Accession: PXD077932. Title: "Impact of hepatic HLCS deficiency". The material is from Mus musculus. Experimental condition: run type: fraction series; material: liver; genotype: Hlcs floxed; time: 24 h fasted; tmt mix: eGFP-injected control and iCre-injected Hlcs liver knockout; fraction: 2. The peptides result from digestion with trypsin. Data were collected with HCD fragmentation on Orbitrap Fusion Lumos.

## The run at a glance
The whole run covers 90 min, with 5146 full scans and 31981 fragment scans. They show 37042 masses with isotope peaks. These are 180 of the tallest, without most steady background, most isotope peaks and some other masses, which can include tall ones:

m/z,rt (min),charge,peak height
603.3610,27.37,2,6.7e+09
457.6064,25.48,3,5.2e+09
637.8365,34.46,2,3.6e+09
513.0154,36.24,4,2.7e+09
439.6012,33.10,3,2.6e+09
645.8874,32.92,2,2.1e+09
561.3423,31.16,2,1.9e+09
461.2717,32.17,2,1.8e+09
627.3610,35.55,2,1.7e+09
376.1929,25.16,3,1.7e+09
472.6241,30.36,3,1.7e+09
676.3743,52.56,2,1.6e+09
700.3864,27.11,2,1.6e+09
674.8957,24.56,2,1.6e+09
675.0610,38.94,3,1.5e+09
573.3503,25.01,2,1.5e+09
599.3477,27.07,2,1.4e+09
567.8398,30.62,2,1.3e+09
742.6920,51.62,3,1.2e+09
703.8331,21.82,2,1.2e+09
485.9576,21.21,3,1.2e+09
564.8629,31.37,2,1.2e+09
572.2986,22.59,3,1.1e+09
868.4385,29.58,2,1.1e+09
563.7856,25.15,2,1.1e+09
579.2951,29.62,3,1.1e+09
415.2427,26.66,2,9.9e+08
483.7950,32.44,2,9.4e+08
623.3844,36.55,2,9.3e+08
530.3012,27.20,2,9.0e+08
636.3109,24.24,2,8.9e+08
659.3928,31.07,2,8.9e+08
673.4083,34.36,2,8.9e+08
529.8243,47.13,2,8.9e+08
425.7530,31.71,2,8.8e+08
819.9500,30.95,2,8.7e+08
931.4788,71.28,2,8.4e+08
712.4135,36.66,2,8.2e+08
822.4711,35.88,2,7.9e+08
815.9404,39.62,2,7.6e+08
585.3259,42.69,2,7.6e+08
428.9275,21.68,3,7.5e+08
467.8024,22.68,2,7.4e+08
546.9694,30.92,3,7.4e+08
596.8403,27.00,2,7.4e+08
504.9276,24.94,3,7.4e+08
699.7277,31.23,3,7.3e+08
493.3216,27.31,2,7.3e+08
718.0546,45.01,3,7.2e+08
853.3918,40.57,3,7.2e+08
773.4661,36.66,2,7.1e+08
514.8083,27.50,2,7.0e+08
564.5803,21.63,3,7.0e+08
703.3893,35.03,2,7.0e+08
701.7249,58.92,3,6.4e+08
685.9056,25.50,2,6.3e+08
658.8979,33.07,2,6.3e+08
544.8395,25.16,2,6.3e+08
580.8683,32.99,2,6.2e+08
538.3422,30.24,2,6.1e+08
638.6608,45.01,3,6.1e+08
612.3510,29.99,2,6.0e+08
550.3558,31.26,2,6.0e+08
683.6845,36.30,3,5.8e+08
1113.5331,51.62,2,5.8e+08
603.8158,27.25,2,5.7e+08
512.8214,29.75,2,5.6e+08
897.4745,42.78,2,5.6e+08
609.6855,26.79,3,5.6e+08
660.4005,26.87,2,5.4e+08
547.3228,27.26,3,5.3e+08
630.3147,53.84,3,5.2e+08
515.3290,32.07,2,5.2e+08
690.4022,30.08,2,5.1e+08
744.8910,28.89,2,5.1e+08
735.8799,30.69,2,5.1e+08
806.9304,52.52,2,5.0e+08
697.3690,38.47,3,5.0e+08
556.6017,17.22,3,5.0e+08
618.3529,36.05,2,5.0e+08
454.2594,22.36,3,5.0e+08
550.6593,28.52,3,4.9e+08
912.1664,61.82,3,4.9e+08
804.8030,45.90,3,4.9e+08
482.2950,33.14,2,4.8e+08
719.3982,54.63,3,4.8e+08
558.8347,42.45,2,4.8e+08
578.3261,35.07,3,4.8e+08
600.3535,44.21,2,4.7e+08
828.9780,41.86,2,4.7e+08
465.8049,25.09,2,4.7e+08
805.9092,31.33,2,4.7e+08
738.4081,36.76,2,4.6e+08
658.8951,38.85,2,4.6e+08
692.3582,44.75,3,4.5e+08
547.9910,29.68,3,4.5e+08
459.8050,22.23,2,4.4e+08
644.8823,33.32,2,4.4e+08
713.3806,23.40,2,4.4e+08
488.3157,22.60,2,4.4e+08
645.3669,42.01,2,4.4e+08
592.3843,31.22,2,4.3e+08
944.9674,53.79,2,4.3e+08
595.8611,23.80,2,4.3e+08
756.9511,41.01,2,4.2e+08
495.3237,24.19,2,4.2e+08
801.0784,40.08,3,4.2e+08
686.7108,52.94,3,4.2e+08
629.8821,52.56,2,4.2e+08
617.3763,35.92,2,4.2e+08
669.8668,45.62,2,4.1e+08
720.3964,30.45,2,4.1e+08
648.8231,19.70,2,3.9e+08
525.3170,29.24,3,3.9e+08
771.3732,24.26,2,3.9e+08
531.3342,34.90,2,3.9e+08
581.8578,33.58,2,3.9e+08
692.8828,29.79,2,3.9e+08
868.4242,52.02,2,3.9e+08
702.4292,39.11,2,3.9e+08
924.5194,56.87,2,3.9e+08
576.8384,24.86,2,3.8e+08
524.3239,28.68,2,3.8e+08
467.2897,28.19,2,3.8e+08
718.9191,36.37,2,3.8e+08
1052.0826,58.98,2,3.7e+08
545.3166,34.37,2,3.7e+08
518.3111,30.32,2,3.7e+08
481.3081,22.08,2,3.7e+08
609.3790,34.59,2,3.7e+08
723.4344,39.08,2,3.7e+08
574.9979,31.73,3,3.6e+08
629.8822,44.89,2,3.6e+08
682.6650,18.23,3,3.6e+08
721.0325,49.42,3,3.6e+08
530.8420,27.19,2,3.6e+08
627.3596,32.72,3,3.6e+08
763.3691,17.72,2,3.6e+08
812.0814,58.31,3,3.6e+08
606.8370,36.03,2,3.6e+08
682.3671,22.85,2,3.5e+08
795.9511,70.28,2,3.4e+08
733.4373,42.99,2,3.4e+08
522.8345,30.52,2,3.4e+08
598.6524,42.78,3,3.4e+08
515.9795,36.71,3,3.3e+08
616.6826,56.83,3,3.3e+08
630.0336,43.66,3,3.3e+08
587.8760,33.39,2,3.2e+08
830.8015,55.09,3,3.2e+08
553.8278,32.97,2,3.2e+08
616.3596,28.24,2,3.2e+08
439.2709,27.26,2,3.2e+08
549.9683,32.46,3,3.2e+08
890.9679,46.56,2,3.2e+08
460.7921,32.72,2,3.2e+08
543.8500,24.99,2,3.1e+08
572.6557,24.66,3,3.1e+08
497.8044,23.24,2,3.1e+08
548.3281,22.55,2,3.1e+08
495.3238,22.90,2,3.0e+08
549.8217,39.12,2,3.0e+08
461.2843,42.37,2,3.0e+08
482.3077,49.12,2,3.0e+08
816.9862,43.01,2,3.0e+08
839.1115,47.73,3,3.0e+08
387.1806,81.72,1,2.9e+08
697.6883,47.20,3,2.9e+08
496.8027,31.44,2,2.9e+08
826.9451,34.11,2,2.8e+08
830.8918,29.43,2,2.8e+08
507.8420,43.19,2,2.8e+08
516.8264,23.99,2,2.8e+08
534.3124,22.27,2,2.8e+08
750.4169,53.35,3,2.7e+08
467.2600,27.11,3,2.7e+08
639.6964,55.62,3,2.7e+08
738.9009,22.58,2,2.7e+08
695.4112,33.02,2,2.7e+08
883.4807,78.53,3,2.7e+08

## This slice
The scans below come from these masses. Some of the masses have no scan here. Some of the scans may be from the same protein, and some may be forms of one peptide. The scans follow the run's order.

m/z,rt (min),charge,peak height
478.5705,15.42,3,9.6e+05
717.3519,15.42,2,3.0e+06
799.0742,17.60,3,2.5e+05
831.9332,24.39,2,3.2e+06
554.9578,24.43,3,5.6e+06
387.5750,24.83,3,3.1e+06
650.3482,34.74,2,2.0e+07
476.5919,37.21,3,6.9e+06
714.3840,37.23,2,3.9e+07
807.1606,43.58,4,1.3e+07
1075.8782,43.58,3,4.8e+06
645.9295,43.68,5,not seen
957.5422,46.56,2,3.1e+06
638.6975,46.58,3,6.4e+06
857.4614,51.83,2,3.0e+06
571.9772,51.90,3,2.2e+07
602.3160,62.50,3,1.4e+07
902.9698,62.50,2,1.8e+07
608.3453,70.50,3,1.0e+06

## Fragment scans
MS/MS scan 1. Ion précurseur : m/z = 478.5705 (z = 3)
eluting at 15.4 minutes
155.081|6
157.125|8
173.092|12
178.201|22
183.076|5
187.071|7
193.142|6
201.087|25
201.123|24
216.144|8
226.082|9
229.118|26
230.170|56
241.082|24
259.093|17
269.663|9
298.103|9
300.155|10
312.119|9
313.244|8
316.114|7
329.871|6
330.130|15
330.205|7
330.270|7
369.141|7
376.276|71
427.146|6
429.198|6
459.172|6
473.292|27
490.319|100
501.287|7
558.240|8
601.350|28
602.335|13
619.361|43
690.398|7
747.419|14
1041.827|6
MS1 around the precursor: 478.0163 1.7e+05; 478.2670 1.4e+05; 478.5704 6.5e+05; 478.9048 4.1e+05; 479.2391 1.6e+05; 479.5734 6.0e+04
Peptide call: VEAEEEGAENK[+229.1629]
Reliability: 0.99
Labelled peaks: {"y1": 376.276, "y2": 490.319, "y3": 619.361, "y4": 690.398, "y5": 747.419, "b2": 229.118, "b3": 300.155, "b4": 429.198, "b5": 558.240, "y2-NH3": 473.292, "y3-H2O": 601.350, "y3-NH3": 602.335, "a2": 201.123, "internal-EA-CO": 173.092, "internal-EA-H2O": 183.076, "internal-EG": 187.071, "internal-EA": 201.087, "internal-EE-H2O": 241.082, "internal-EE": 259.093, "internal-EEG-H2O": 298.103, "internal-EAE-H2O": 312.119, "internal-EEG": 316.114, "internal-EAE": 330.130, "internal-EAEE": 459.172, "intact tag": 230.170}

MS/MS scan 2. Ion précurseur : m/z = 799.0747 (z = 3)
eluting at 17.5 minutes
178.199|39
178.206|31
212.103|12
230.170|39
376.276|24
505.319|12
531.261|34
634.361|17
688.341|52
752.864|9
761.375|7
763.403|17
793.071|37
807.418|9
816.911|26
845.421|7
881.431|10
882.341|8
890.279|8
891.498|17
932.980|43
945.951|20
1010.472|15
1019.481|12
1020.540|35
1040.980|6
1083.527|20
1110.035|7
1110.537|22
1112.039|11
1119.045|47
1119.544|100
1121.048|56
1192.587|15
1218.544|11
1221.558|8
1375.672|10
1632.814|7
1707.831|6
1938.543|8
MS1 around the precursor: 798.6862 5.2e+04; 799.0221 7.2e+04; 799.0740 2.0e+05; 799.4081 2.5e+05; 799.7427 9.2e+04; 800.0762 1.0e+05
Peptide call: GEDGK[+229.1629]EEGDEK[+229.1629]EEEK[+229.1629]
Reliability: 0.85
Labelled peaks: {"y1": 376.276, "y2": 505.319, "y3": 634.361, "y4": 763.403, "b6": 845.421, "b11": 1632.814, "b11 2+": 816.911, "b12 2+": 881.431, "b13 2+": 945.951, "b14 2+": 1010.472, "p-H2O 3+": 793.071, "intact tag": 230.170}

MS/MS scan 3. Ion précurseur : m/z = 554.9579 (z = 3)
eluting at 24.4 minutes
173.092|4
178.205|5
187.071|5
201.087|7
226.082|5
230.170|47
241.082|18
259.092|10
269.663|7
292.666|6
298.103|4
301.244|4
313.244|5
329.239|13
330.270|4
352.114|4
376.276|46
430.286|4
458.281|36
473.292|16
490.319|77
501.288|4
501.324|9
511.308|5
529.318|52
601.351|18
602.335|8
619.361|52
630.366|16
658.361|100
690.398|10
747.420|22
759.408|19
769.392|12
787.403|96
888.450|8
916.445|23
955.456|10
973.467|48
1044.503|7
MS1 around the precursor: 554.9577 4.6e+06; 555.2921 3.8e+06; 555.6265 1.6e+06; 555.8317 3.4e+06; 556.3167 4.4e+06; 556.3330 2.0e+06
Against scan 1, this peptide measures about 229.16 Da heavier. The peaks in common include that scan's y1, y2, y3, y4 and y5. Moved by the same mass: scan 1's b2 to 458.281, b3 to 529.318, b4 to 658.361, b5 to 787.403.
Peptide call: [+229.1629]-VEAEEEGAENK[+229.1629]
Reliability: 0.99
Labelled peaks: {"y1": 376.276, "y2": 490.319, "y3": 619.361, "y4": 690.398, "y5": 747.420, "b1": 329.239, "b2": 458.281, "b3": 529.318, "b4": 658.361, "b5": 787.403, "b6": 916.445, "b7": 973.467, "b8": 1044.503, "y2-NH3": 473.292, "y3-H2O": 601.351, "y3-NH3": 602.335, "b3-H2O": 511.308, "b5-H2O": 769.392, "b7-H2O": 955.456, "a1": 301.244, "a2": 430.286, "a3": 501.324, "a4": 630.366, "a5": 759.408, "a6": 888.450, "internal-EA-CO": 173.092, "internal-EG": 187.071, "internal-EA": 201.087, "internal-EE-H2O": 241.082, "internal-EE": 259.092, "intact tag": 230.170}

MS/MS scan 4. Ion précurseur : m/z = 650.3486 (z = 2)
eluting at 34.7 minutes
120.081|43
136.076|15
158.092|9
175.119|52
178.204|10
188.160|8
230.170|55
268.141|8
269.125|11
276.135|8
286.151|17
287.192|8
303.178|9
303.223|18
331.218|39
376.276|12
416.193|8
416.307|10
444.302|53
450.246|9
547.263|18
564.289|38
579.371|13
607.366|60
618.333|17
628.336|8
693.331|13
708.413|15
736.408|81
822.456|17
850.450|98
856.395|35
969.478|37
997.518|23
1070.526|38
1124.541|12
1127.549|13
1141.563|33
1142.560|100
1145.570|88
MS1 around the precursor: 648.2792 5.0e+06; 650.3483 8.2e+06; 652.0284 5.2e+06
Peptide call: [+229.1629]-TLYENFQR
Reliability: 0.99
Labelled peaks: {"y1": 175.119, "y2": 303.178, "y3": 450.246, "y4": 564.289, "y5": 693.331, "y6": 856.395, "y7": 969.478, "b1": 331.218, "b2": 444.302, "b3": 607.366, "b4": 736.408, "b5": 850.450, "b6": 997.518, "y1-NH3": 158.092, "y2-NH3": 286.151, "y4-NH3": 547.263, "a1": 303.223, "a2": 416.307, "a3": 579.371, "a4": 708.413, "a5": 822.456, "internal-FQ": 276.135, "immonium F": 120.081, "immonium Y": 136.076, "intact tag": 230.170}

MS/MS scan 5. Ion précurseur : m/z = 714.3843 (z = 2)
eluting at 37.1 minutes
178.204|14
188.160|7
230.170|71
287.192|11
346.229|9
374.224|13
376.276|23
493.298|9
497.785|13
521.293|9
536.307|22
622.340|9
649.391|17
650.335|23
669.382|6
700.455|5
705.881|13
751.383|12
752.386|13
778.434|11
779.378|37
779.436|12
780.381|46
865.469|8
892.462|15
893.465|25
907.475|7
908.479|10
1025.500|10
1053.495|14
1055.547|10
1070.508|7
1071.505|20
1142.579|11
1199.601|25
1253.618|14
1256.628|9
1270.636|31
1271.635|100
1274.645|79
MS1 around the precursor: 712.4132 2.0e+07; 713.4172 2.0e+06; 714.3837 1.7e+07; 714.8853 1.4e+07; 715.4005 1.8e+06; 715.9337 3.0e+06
Peptide call: [+229.1629]-GSFEELC[+57.0215]K[+229.1629]
Reliability: 0.99
Labelled peaks: {"y1": 376.276, "y2": 536.307, "y3": 649.391, "y4": 778.434, "y5": 907.475, "b1": 287.192, "b2": 374.224, "b3": 521.293, "b4": 650.335, "b5": 779.378, "b6": 892.462, "a2": 346.229, "a3": 493.298, "a4": 622.340, "a5": 751.383, "intact tag": 230.170}

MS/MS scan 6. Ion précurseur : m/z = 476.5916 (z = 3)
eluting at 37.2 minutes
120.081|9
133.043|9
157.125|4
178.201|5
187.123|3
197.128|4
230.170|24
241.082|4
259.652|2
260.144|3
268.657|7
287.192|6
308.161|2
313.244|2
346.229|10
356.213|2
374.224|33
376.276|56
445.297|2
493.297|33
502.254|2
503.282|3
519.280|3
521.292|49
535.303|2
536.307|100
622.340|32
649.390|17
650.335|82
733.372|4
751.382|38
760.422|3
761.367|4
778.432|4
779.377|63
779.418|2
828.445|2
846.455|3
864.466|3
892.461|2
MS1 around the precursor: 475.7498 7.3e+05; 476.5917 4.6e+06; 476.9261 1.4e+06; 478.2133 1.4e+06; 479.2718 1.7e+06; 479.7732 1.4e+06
Same neutral mass as scan 5, at another charge and at about the same time. Shared peaks include that scan's b3, b4, b5, b6, y1, y2, y3 and y4.
Peptide call: [+229.1629]-GSFEELC[+57.0215]K[+229.1629]
Reliability: 0.99
Labelled peaks: {"y1": 376.276, "y2": 536.307, "y2 2+": 268.657, "y3": 649.390, "y4": 778.432, "b1": 287.192, "b2": 374.224, "b3": 521.292, "b4": 650.335, "b5": 779.377, "b6": 892.461, "y2-NH3": 519.280, "y2-NH3 2+": 260.144, "y4-H2O": 760.422, "b2-H2O": 356.213, "b3-H2O": 503.282, "b5-H2O": 761.367, "a2": 346.229, "a3": 493.297, "a4": 622.340, "a5": 751.382, "a6": 864.466, "immonium F": 120.081, "immonium C(cam)": 133.043, "intact tag": 230.170}

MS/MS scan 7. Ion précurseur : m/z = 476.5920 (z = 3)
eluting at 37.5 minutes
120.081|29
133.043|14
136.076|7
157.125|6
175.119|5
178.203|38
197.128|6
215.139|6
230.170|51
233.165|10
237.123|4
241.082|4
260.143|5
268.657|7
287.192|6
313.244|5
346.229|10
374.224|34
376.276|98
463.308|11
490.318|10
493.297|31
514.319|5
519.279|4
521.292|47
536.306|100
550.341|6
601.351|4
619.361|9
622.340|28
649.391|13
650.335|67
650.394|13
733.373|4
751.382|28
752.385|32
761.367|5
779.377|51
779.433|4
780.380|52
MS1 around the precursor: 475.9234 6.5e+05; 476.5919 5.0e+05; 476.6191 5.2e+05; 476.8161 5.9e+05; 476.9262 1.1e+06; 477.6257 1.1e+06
Same neutral mass as scan 5, at another charge and at about the same time. The peaks in common include scan 5's b1, b2, b3, b4, b5, y1, y2 and y3.
Peptide call: [+229.1629]-GSFEELC[+57.0215]K[+229.1629]
Reliability: 0.99
Labelled peaks: {"y1": 376.276, "y2": 536.306, "y2 2+": 268.657, "y3": 649.391, "b1": 287.192, "b2": 374.224, "b3": 521.292, "b4": 650.335, "b5": 779.377, "y2-NH3": 519.279, "y2-NH3 2+": 260.143, "b5-H2O": 761.367, "a2": 346.229, "a3": 493.297, "a4": 622.340, "a5": 751.382, "immonium F": 120.081, "immonium C(cam)": 133.043, "intact tag": 230.170}

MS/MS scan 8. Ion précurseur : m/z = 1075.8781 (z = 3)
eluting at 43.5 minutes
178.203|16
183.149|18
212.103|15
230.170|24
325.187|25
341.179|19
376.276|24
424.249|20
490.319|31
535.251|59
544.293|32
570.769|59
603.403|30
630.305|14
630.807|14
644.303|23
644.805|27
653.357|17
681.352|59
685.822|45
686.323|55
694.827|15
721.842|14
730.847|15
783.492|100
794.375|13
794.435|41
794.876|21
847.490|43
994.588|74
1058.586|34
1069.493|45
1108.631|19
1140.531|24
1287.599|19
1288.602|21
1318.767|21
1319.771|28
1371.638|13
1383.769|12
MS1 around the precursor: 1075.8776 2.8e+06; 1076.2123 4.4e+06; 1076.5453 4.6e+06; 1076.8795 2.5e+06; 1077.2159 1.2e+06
Peptide call: [+229.1629]-EANHLC[+57.0215]DAFTAQAGQPINPNPM[+15.9949]LNK[+229.1629]
Reliability: 0.99
Labelled peaks: {"y1": 376.276, "y2": 490.319, "y3": 603.403, "y5": 847.490, "y5 2+": 424.249, "y7": 1058.586, "b3": 544.293, "b4": 681.352, "b4 2+": 341.179, "b5": 794.435, "b7": 1069.493, "b7 2+": 535.251, "b8": 1140.531, "b8 2+": 570.769, "b9": 1287.599, "b9 2+": 644.303, "b10 2+": 694.827, "b12 2+": 794.375, "y5-CH4SO": 783.492, "y7-CH4SO": 994.588, "y8-CH4SO": 1108.631, "y10-CH4SO": 1318.767, "b10-H2O 2+": 685.822, "a4": 653.357, "internal-NP": 212.103, "internal-PIN": 325.187, "intact tag": 230.170, "b9 2+ iso1": 644.805, "b10-H2O 2+ iso1": 686.323, "b12 2+ iso1": 794.876, "b9 iso1": 1288.602, "y10-CH4SO iso1": 1319.771}

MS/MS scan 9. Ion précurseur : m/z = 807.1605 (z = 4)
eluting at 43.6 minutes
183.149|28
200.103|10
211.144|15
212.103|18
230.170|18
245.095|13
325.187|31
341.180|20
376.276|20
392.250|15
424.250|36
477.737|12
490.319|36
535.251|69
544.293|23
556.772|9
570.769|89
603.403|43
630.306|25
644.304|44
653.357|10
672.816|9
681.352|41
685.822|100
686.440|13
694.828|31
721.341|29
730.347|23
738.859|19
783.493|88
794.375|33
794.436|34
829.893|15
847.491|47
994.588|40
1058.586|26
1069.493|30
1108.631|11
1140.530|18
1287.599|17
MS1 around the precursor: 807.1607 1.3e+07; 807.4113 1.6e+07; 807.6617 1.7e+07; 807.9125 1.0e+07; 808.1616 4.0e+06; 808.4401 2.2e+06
The same neutral mass as scan 8, in a different charge state and at about the same time. Recurring here: scan 8's b10 2+, b12 2+, y1, y2, y3, y5, y5 2+ and y7.
Peptide call: [+229.1629]-EANHLC[+57.0215]DAFTAQAGQPINPNPM[+15.9949]LNK[+229.1629]
Reliability: 0.99
Labelled peaks: {"y1": 376.276, "y2": 490.319, "y3": 603.403, "y5": 847.491, "y5 2+": 424.250, "y7": 1058.586, "b3": 544.293, "b4": 681.352, "b4 2+": 341.180, "b5": 794.436, "b6 2+": 477.737, "b7": 1069.493, "b7 2+": 535.251, "b8": 1140.530, "b8 2+": 570.769, "b9": 1287.599, "b9 2+": 644.304, "b10 2+": 694.828, "b11 2+": 730.347, "b12 2+": 794.375, "b13 2+": 829.893, "y4-CH4SO": 686.440, "y5-CH4SO": 783.493, "y5-CH4SO 2+": 392.250, "y7-CH4SO": 994.588, "y8-CH4SO": 1108.631, "b10-H2O 2+": 685.822, "b11-H2O 2+": 721.341, "a4": 653.357, "internal-PI-CO": 183.149, "internal-AQ": 200.103, "internal-PI": 211.144, "internal-NP": 212.103, "internal-PM[+15.9949]": 245.095, "internal-PIN": 325.187, "intact tag": 230.170}

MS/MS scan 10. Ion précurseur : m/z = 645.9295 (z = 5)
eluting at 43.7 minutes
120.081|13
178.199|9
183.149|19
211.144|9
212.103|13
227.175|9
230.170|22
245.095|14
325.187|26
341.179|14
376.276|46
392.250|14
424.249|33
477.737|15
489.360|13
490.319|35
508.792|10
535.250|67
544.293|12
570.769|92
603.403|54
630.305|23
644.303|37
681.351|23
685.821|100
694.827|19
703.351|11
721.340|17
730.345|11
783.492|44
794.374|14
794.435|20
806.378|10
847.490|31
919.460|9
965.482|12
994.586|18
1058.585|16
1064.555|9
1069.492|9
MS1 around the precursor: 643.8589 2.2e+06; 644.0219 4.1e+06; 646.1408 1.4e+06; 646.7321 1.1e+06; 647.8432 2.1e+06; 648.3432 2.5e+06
The same neutral mass as scan 8, in a different charge state and at about the same time. Shared peaks include that scan's b10 2+, b12 2+, y1, y2, y3, y5, y5 2+ and y7.
Peptide call: [+229.1629]-EANHLC[+57.0215]DAFTAQAGQPINPNPM[+15.9949]LNK[+229.1629]
Reliability: 0.99
Labelled peaks: {"y1": 376.276, "y2": 490.319, "y3": 603.403, "y5": 847.490, "y5 2+": 424.249, "y7": 1058.585, "b3": 544.293, "b4": 681.351, "b4 2+": 341.179, "b5": 794.435, "b6 2+": 477.737, "b7": 1069.492, "b7 2+": 535.250, "b8 2+": 570.769, "b9 2+": 644.303, "b10 2+": 694.827, "b11 2+": 730.345, "b12 2+": 794.374, "y5-CH4SO": 783.492, "y5-CH4SO 2+": 392.250, "y7-CH4SO": 994.586, "b10-H2O 2+": 685.821, "b11-H2O 2+": 721.340, "internal-PI-CO": 183.149, "internal-PI": 211.144, "internal-NP": 212.103, "internal-PM[+15.9949]": 245.095, "internal-PIN": 325.187, "immonium F": 120.081, "intact tag": 230.170}

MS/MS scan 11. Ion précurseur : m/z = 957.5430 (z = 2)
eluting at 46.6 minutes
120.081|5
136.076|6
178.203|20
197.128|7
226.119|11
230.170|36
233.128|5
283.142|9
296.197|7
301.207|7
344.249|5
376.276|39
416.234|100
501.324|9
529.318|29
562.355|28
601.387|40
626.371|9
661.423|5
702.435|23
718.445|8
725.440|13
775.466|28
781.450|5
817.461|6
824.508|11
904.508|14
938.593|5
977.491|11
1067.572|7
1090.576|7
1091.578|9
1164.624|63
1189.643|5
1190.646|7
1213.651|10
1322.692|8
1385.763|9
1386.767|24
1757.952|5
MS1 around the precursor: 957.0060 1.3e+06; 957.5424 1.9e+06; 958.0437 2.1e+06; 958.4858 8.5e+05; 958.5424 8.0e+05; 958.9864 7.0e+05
Peptide call: [+229.1629]-ADIPVVIC[+57.0215]DTPQK[+229.1629]
Reliability: 0.99
Labelled peaks: {"y1": 376.276, "y3": 601.387, "y4": 702.435, "y5": 817.461, "y6": 977.491, "y7": 1090.576, "y8": 1189.643, "y10": 1385.763, "b1": 301.207, "b2": 416.234, "b3": 529.318, "b4": 626.371, "b5": 725.440, "b6": 824.508, "a3": 501.324, "internal-PV": 197.128, "internal-PQ": 226.119, "internal-PVV": 296.197, "intact tag": 230.170, "y7 iso1": 1091.578, "y8 iso1": 1190.646}

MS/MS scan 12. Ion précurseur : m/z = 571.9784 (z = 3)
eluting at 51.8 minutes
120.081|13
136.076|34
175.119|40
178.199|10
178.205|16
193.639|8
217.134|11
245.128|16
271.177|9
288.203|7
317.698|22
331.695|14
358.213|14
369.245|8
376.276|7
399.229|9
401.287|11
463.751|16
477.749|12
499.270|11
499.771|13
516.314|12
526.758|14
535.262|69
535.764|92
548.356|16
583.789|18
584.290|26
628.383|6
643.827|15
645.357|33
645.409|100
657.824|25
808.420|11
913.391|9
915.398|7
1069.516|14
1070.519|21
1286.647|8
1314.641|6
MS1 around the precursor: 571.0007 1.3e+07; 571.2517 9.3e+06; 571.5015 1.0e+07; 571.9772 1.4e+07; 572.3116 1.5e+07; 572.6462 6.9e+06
Peptide call: [+229.1629]-RFEYEDPFLIR
Reliability: 0.99
Labelled peaks: {"y1": 175.119, "y2": 288.203, "y3": 401.287, "y4": 548.356, "y5": 645.409, "b1 2+": 193.639, "b3 2+": 331.695, "b5 2+": 477.749, "b6": 1069.516, "b6 2+": 535.262, "b7 2+": 583.789, "y2-NH3": 271.177, "y5-NH3": 628.383, "b2-NH3": 516.314, "b3-NH3": 645.357, "b4-NH3": 808.420, "internal-PF-CO": 217.134, "internal-PF": 245.128, "internal-PFL": 358.213, "immonium F": 120.081, "immonium Y": 136.076}

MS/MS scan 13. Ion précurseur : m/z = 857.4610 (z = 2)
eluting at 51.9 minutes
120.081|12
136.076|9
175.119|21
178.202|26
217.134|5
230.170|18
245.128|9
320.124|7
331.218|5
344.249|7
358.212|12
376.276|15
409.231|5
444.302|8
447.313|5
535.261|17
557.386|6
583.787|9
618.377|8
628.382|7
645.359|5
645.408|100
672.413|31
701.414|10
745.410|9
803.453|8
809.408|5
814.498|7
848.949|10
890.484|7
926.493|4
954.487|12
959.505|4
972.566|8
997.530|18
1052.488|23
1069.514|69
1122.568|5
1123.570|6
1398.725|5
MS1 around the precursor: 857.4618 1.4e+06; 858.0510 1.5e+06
Same neutral mass as scan 12, at another charge and at about the same time. Recurring here: scan 12's b6, b6 2+, b7 2+, y1 and y5.
Peptide call: [+229.1629]-RFEYEDPFLIR
Reliability: 0.90
Labelled peaks: {"y1": 175.119, "y5": 645.408, "b5": 954.487, "b6": 1069.514, "b6 2+": 535.261, "b7 2+": 583.787, "y5-NH3": 628.382, "b3-NH3": 645.359, "b6-NH3": 1052.488, "a5": 926.493, "p-NH3 2+": 848.949, "internal-PF-CO": 217.134, "internal-PF": 245.128, "internal-PFL": 358.212, "immonium F": 120.081, "immonium Y": 136.076, "intact tag": 230.170}

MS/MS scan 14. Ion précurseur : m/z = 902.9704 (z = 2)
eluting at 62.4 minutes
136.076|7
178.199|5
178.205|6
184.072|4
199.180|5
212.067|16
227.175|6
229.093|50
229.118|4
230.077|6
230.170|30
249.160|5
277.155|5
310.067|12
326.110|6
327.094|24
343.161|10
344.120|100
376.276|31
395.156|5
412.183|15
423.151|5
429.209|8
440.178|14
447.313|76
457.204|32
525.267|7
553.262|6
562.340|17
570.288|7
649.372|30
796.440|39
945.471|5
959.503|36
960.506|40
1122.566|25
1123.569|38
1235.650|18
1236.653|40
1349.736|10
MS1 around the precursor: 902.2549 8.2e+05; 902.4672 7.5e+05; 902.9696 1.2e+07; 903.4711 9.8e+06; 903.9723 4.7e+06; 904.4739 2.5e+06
Peptide call: NNDLILYYFSDAK[+229.1629]
Reliability: 0.99
Labelled peaks: {"y1": 376.276, "y2": 447.313, "y3": 562.340, "y4": 649.372, "y5": 796.440, "y6": 959.503, "y7": 1122.566, "y8": 1235.650, "b2": 229.093, "b3": 344.120, "b4": 457.204, "b5": 570.288, "b2-NH3": 212.067, "b3-H2O": 326.110, "b3-NH3": 327.094, "b4-NH3": 440.178, "b5-NH3": 553.262, "a4": 429.209, "internal-LI-CO": 199.180, "internal-LI": 227.175, "internal-DL": 229.118, "internal-ND": 230.077, "internal-LY-CO": 249.160, "internal-LY": 277.155, "internal-NDL": 343.161, "immonium Y": 136.076, "intact tag": 230.170, "y6 iso1": 960.506}

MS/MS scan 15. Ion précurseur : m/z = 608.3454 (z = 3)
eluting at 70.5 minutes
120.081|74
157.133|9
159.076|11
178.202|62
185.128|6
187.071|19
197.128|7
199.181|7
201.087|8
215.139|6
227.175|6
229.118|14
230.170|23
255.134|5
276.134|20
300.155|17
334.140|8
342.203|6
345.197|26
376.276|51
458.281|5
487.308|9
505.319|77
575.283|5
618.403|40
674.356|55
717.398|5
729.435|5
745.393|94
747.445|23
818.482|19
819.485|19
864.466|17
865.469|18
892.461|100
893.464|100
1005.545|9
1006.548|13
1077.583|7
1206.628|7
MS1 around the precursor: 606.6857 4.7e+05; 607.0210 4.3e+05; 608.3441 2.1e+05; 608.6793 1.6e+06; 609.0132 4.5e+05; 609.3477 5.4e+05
Peptide call: [+229.1629]-N[+0.9840]LTDAFLAEIEK[+229.1629]
Reliability: 0.99
Labelled peaks: {"y1": 376.276, "y2": 505.319, "y3": 618.403, "y4": 747.445, "y5": 818.482, "b1": 345.197, "b2": 458.281, "b4": 674.356, "b5": 745.393, "b6": 892.461, "b7": 1005.545, "y2-H2O": 487.308, "y4-H2O": 729.435, "a5": 717.398, "a6": 864.466, "internal-LA-CO": 157.133, "internal-DA-CO": 159.076, "internal-LA": 185.128, "internal-DA": 187.071, "internal-LT-H2O": 197.128, "internal-AE": 201.087, "internal-LT": 215.139, "internal-DAF": 334.140, "immonium F": 120.081, "intact tag": 230.170, "y5 iso1": 819.485, "a6 iso1": 865.469, "b6 iso1": 893.464}

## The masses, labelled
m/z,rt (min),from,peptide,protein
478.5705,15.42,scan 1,VEAEEEGAENK[+229.1629],Hmgn5
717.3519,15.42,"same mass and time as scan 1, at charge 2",VEAEEEGAENK[+229.1629],Hmgn5
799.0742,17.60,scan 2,GEDGK[+229.1629]EEGDEK[+229.1629]EEEK[+229.1629],Hmgn5
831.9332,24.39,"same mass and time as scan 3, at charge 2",[+229.1629]-VEAEEEGAENK[+229.1629],Hmgn5
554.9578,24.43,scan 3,[+229.1629]-VEAEEEGAENK[+229.1629],Hmgn5
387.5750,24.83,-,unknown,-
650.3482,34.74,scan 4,[+229.1629]-TLYENFQR,Acsl5
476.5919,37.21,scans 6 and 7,[+229.1629]-GSFEELC[+57.0215]K[+229.1629],Acsl5
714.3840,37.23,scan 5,[+229.1629]-GSFEELC[+57.0215]K[+229.1629],Acsl5
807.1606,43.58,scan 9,[+229.1629]-EANHLC[+57.0215]DAFTAQAGQPINPNPM[+15.9949]LNK[+229.1629],Cyp2d9
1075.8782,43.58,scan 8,[+229.1629]-EANHLC[+57.0215]DAFTAQAGQPINPNPM[+15.9949]LNK[+229.1629],Cyp2d9
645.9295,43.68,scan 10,[+229.1629]-EANHLC[+57.0215]DAFTAQAGQPINPNPM[+15.9949]LNK[+229.1629],Cyp2d9
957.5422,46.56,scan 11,[+229.1629]-ADIPVVIC[+57.0215]DTPQK[+229.1629],Acsl5
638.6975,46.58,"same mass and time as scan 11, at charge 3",[+229.1629]-ADIPVVIC[+57.0215]DTPQK[+229.1629],Acsl5
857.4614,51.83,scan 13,[+229.1629]-RFEYEDPFLIR,Cyp2d9
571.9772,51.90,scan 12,[+229.1629]-RFEYEDPFLIR,Cyp2d9
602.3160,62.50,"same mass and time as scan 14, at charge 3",NNDLILYYFSDAK[+229.1629],Acsl5
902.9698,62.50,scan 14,NNDLILYYFSDAK[+229.1629],Acsl5
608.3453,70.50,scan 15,[+229.1629]-N[+0.9840]LTDAFLAEIEK[+229.1629],Cyp2d9 (or a close relative)

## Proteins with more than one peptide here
- Scans 1, 2 and 3: 2 peptides of High mobility group nucleosome-binding domain-containing protein 5 (Hmgn5, Q9JL35). These scans cover residues 185-199 and 381-391 of its 406 residues.
- Scans 4, 5, 6, 7, 11 and 14: 4 peptides of Long-chain-fatty-acid--CoA ligase 5 (Acsl5, Q8JZR0). These scans cover residues 63-83, 178-190 and 604-611 of its 683 residues.
- Scans 8, 9, 10, 12, 13 and 15: 3 peptides of Cytochrome P450 2D9 (Cyp2d9, P11714). These scans cover residues 159-183, 197-207 and 273-284 of its 504 residues. 1 of the peptides could also come from a close relative.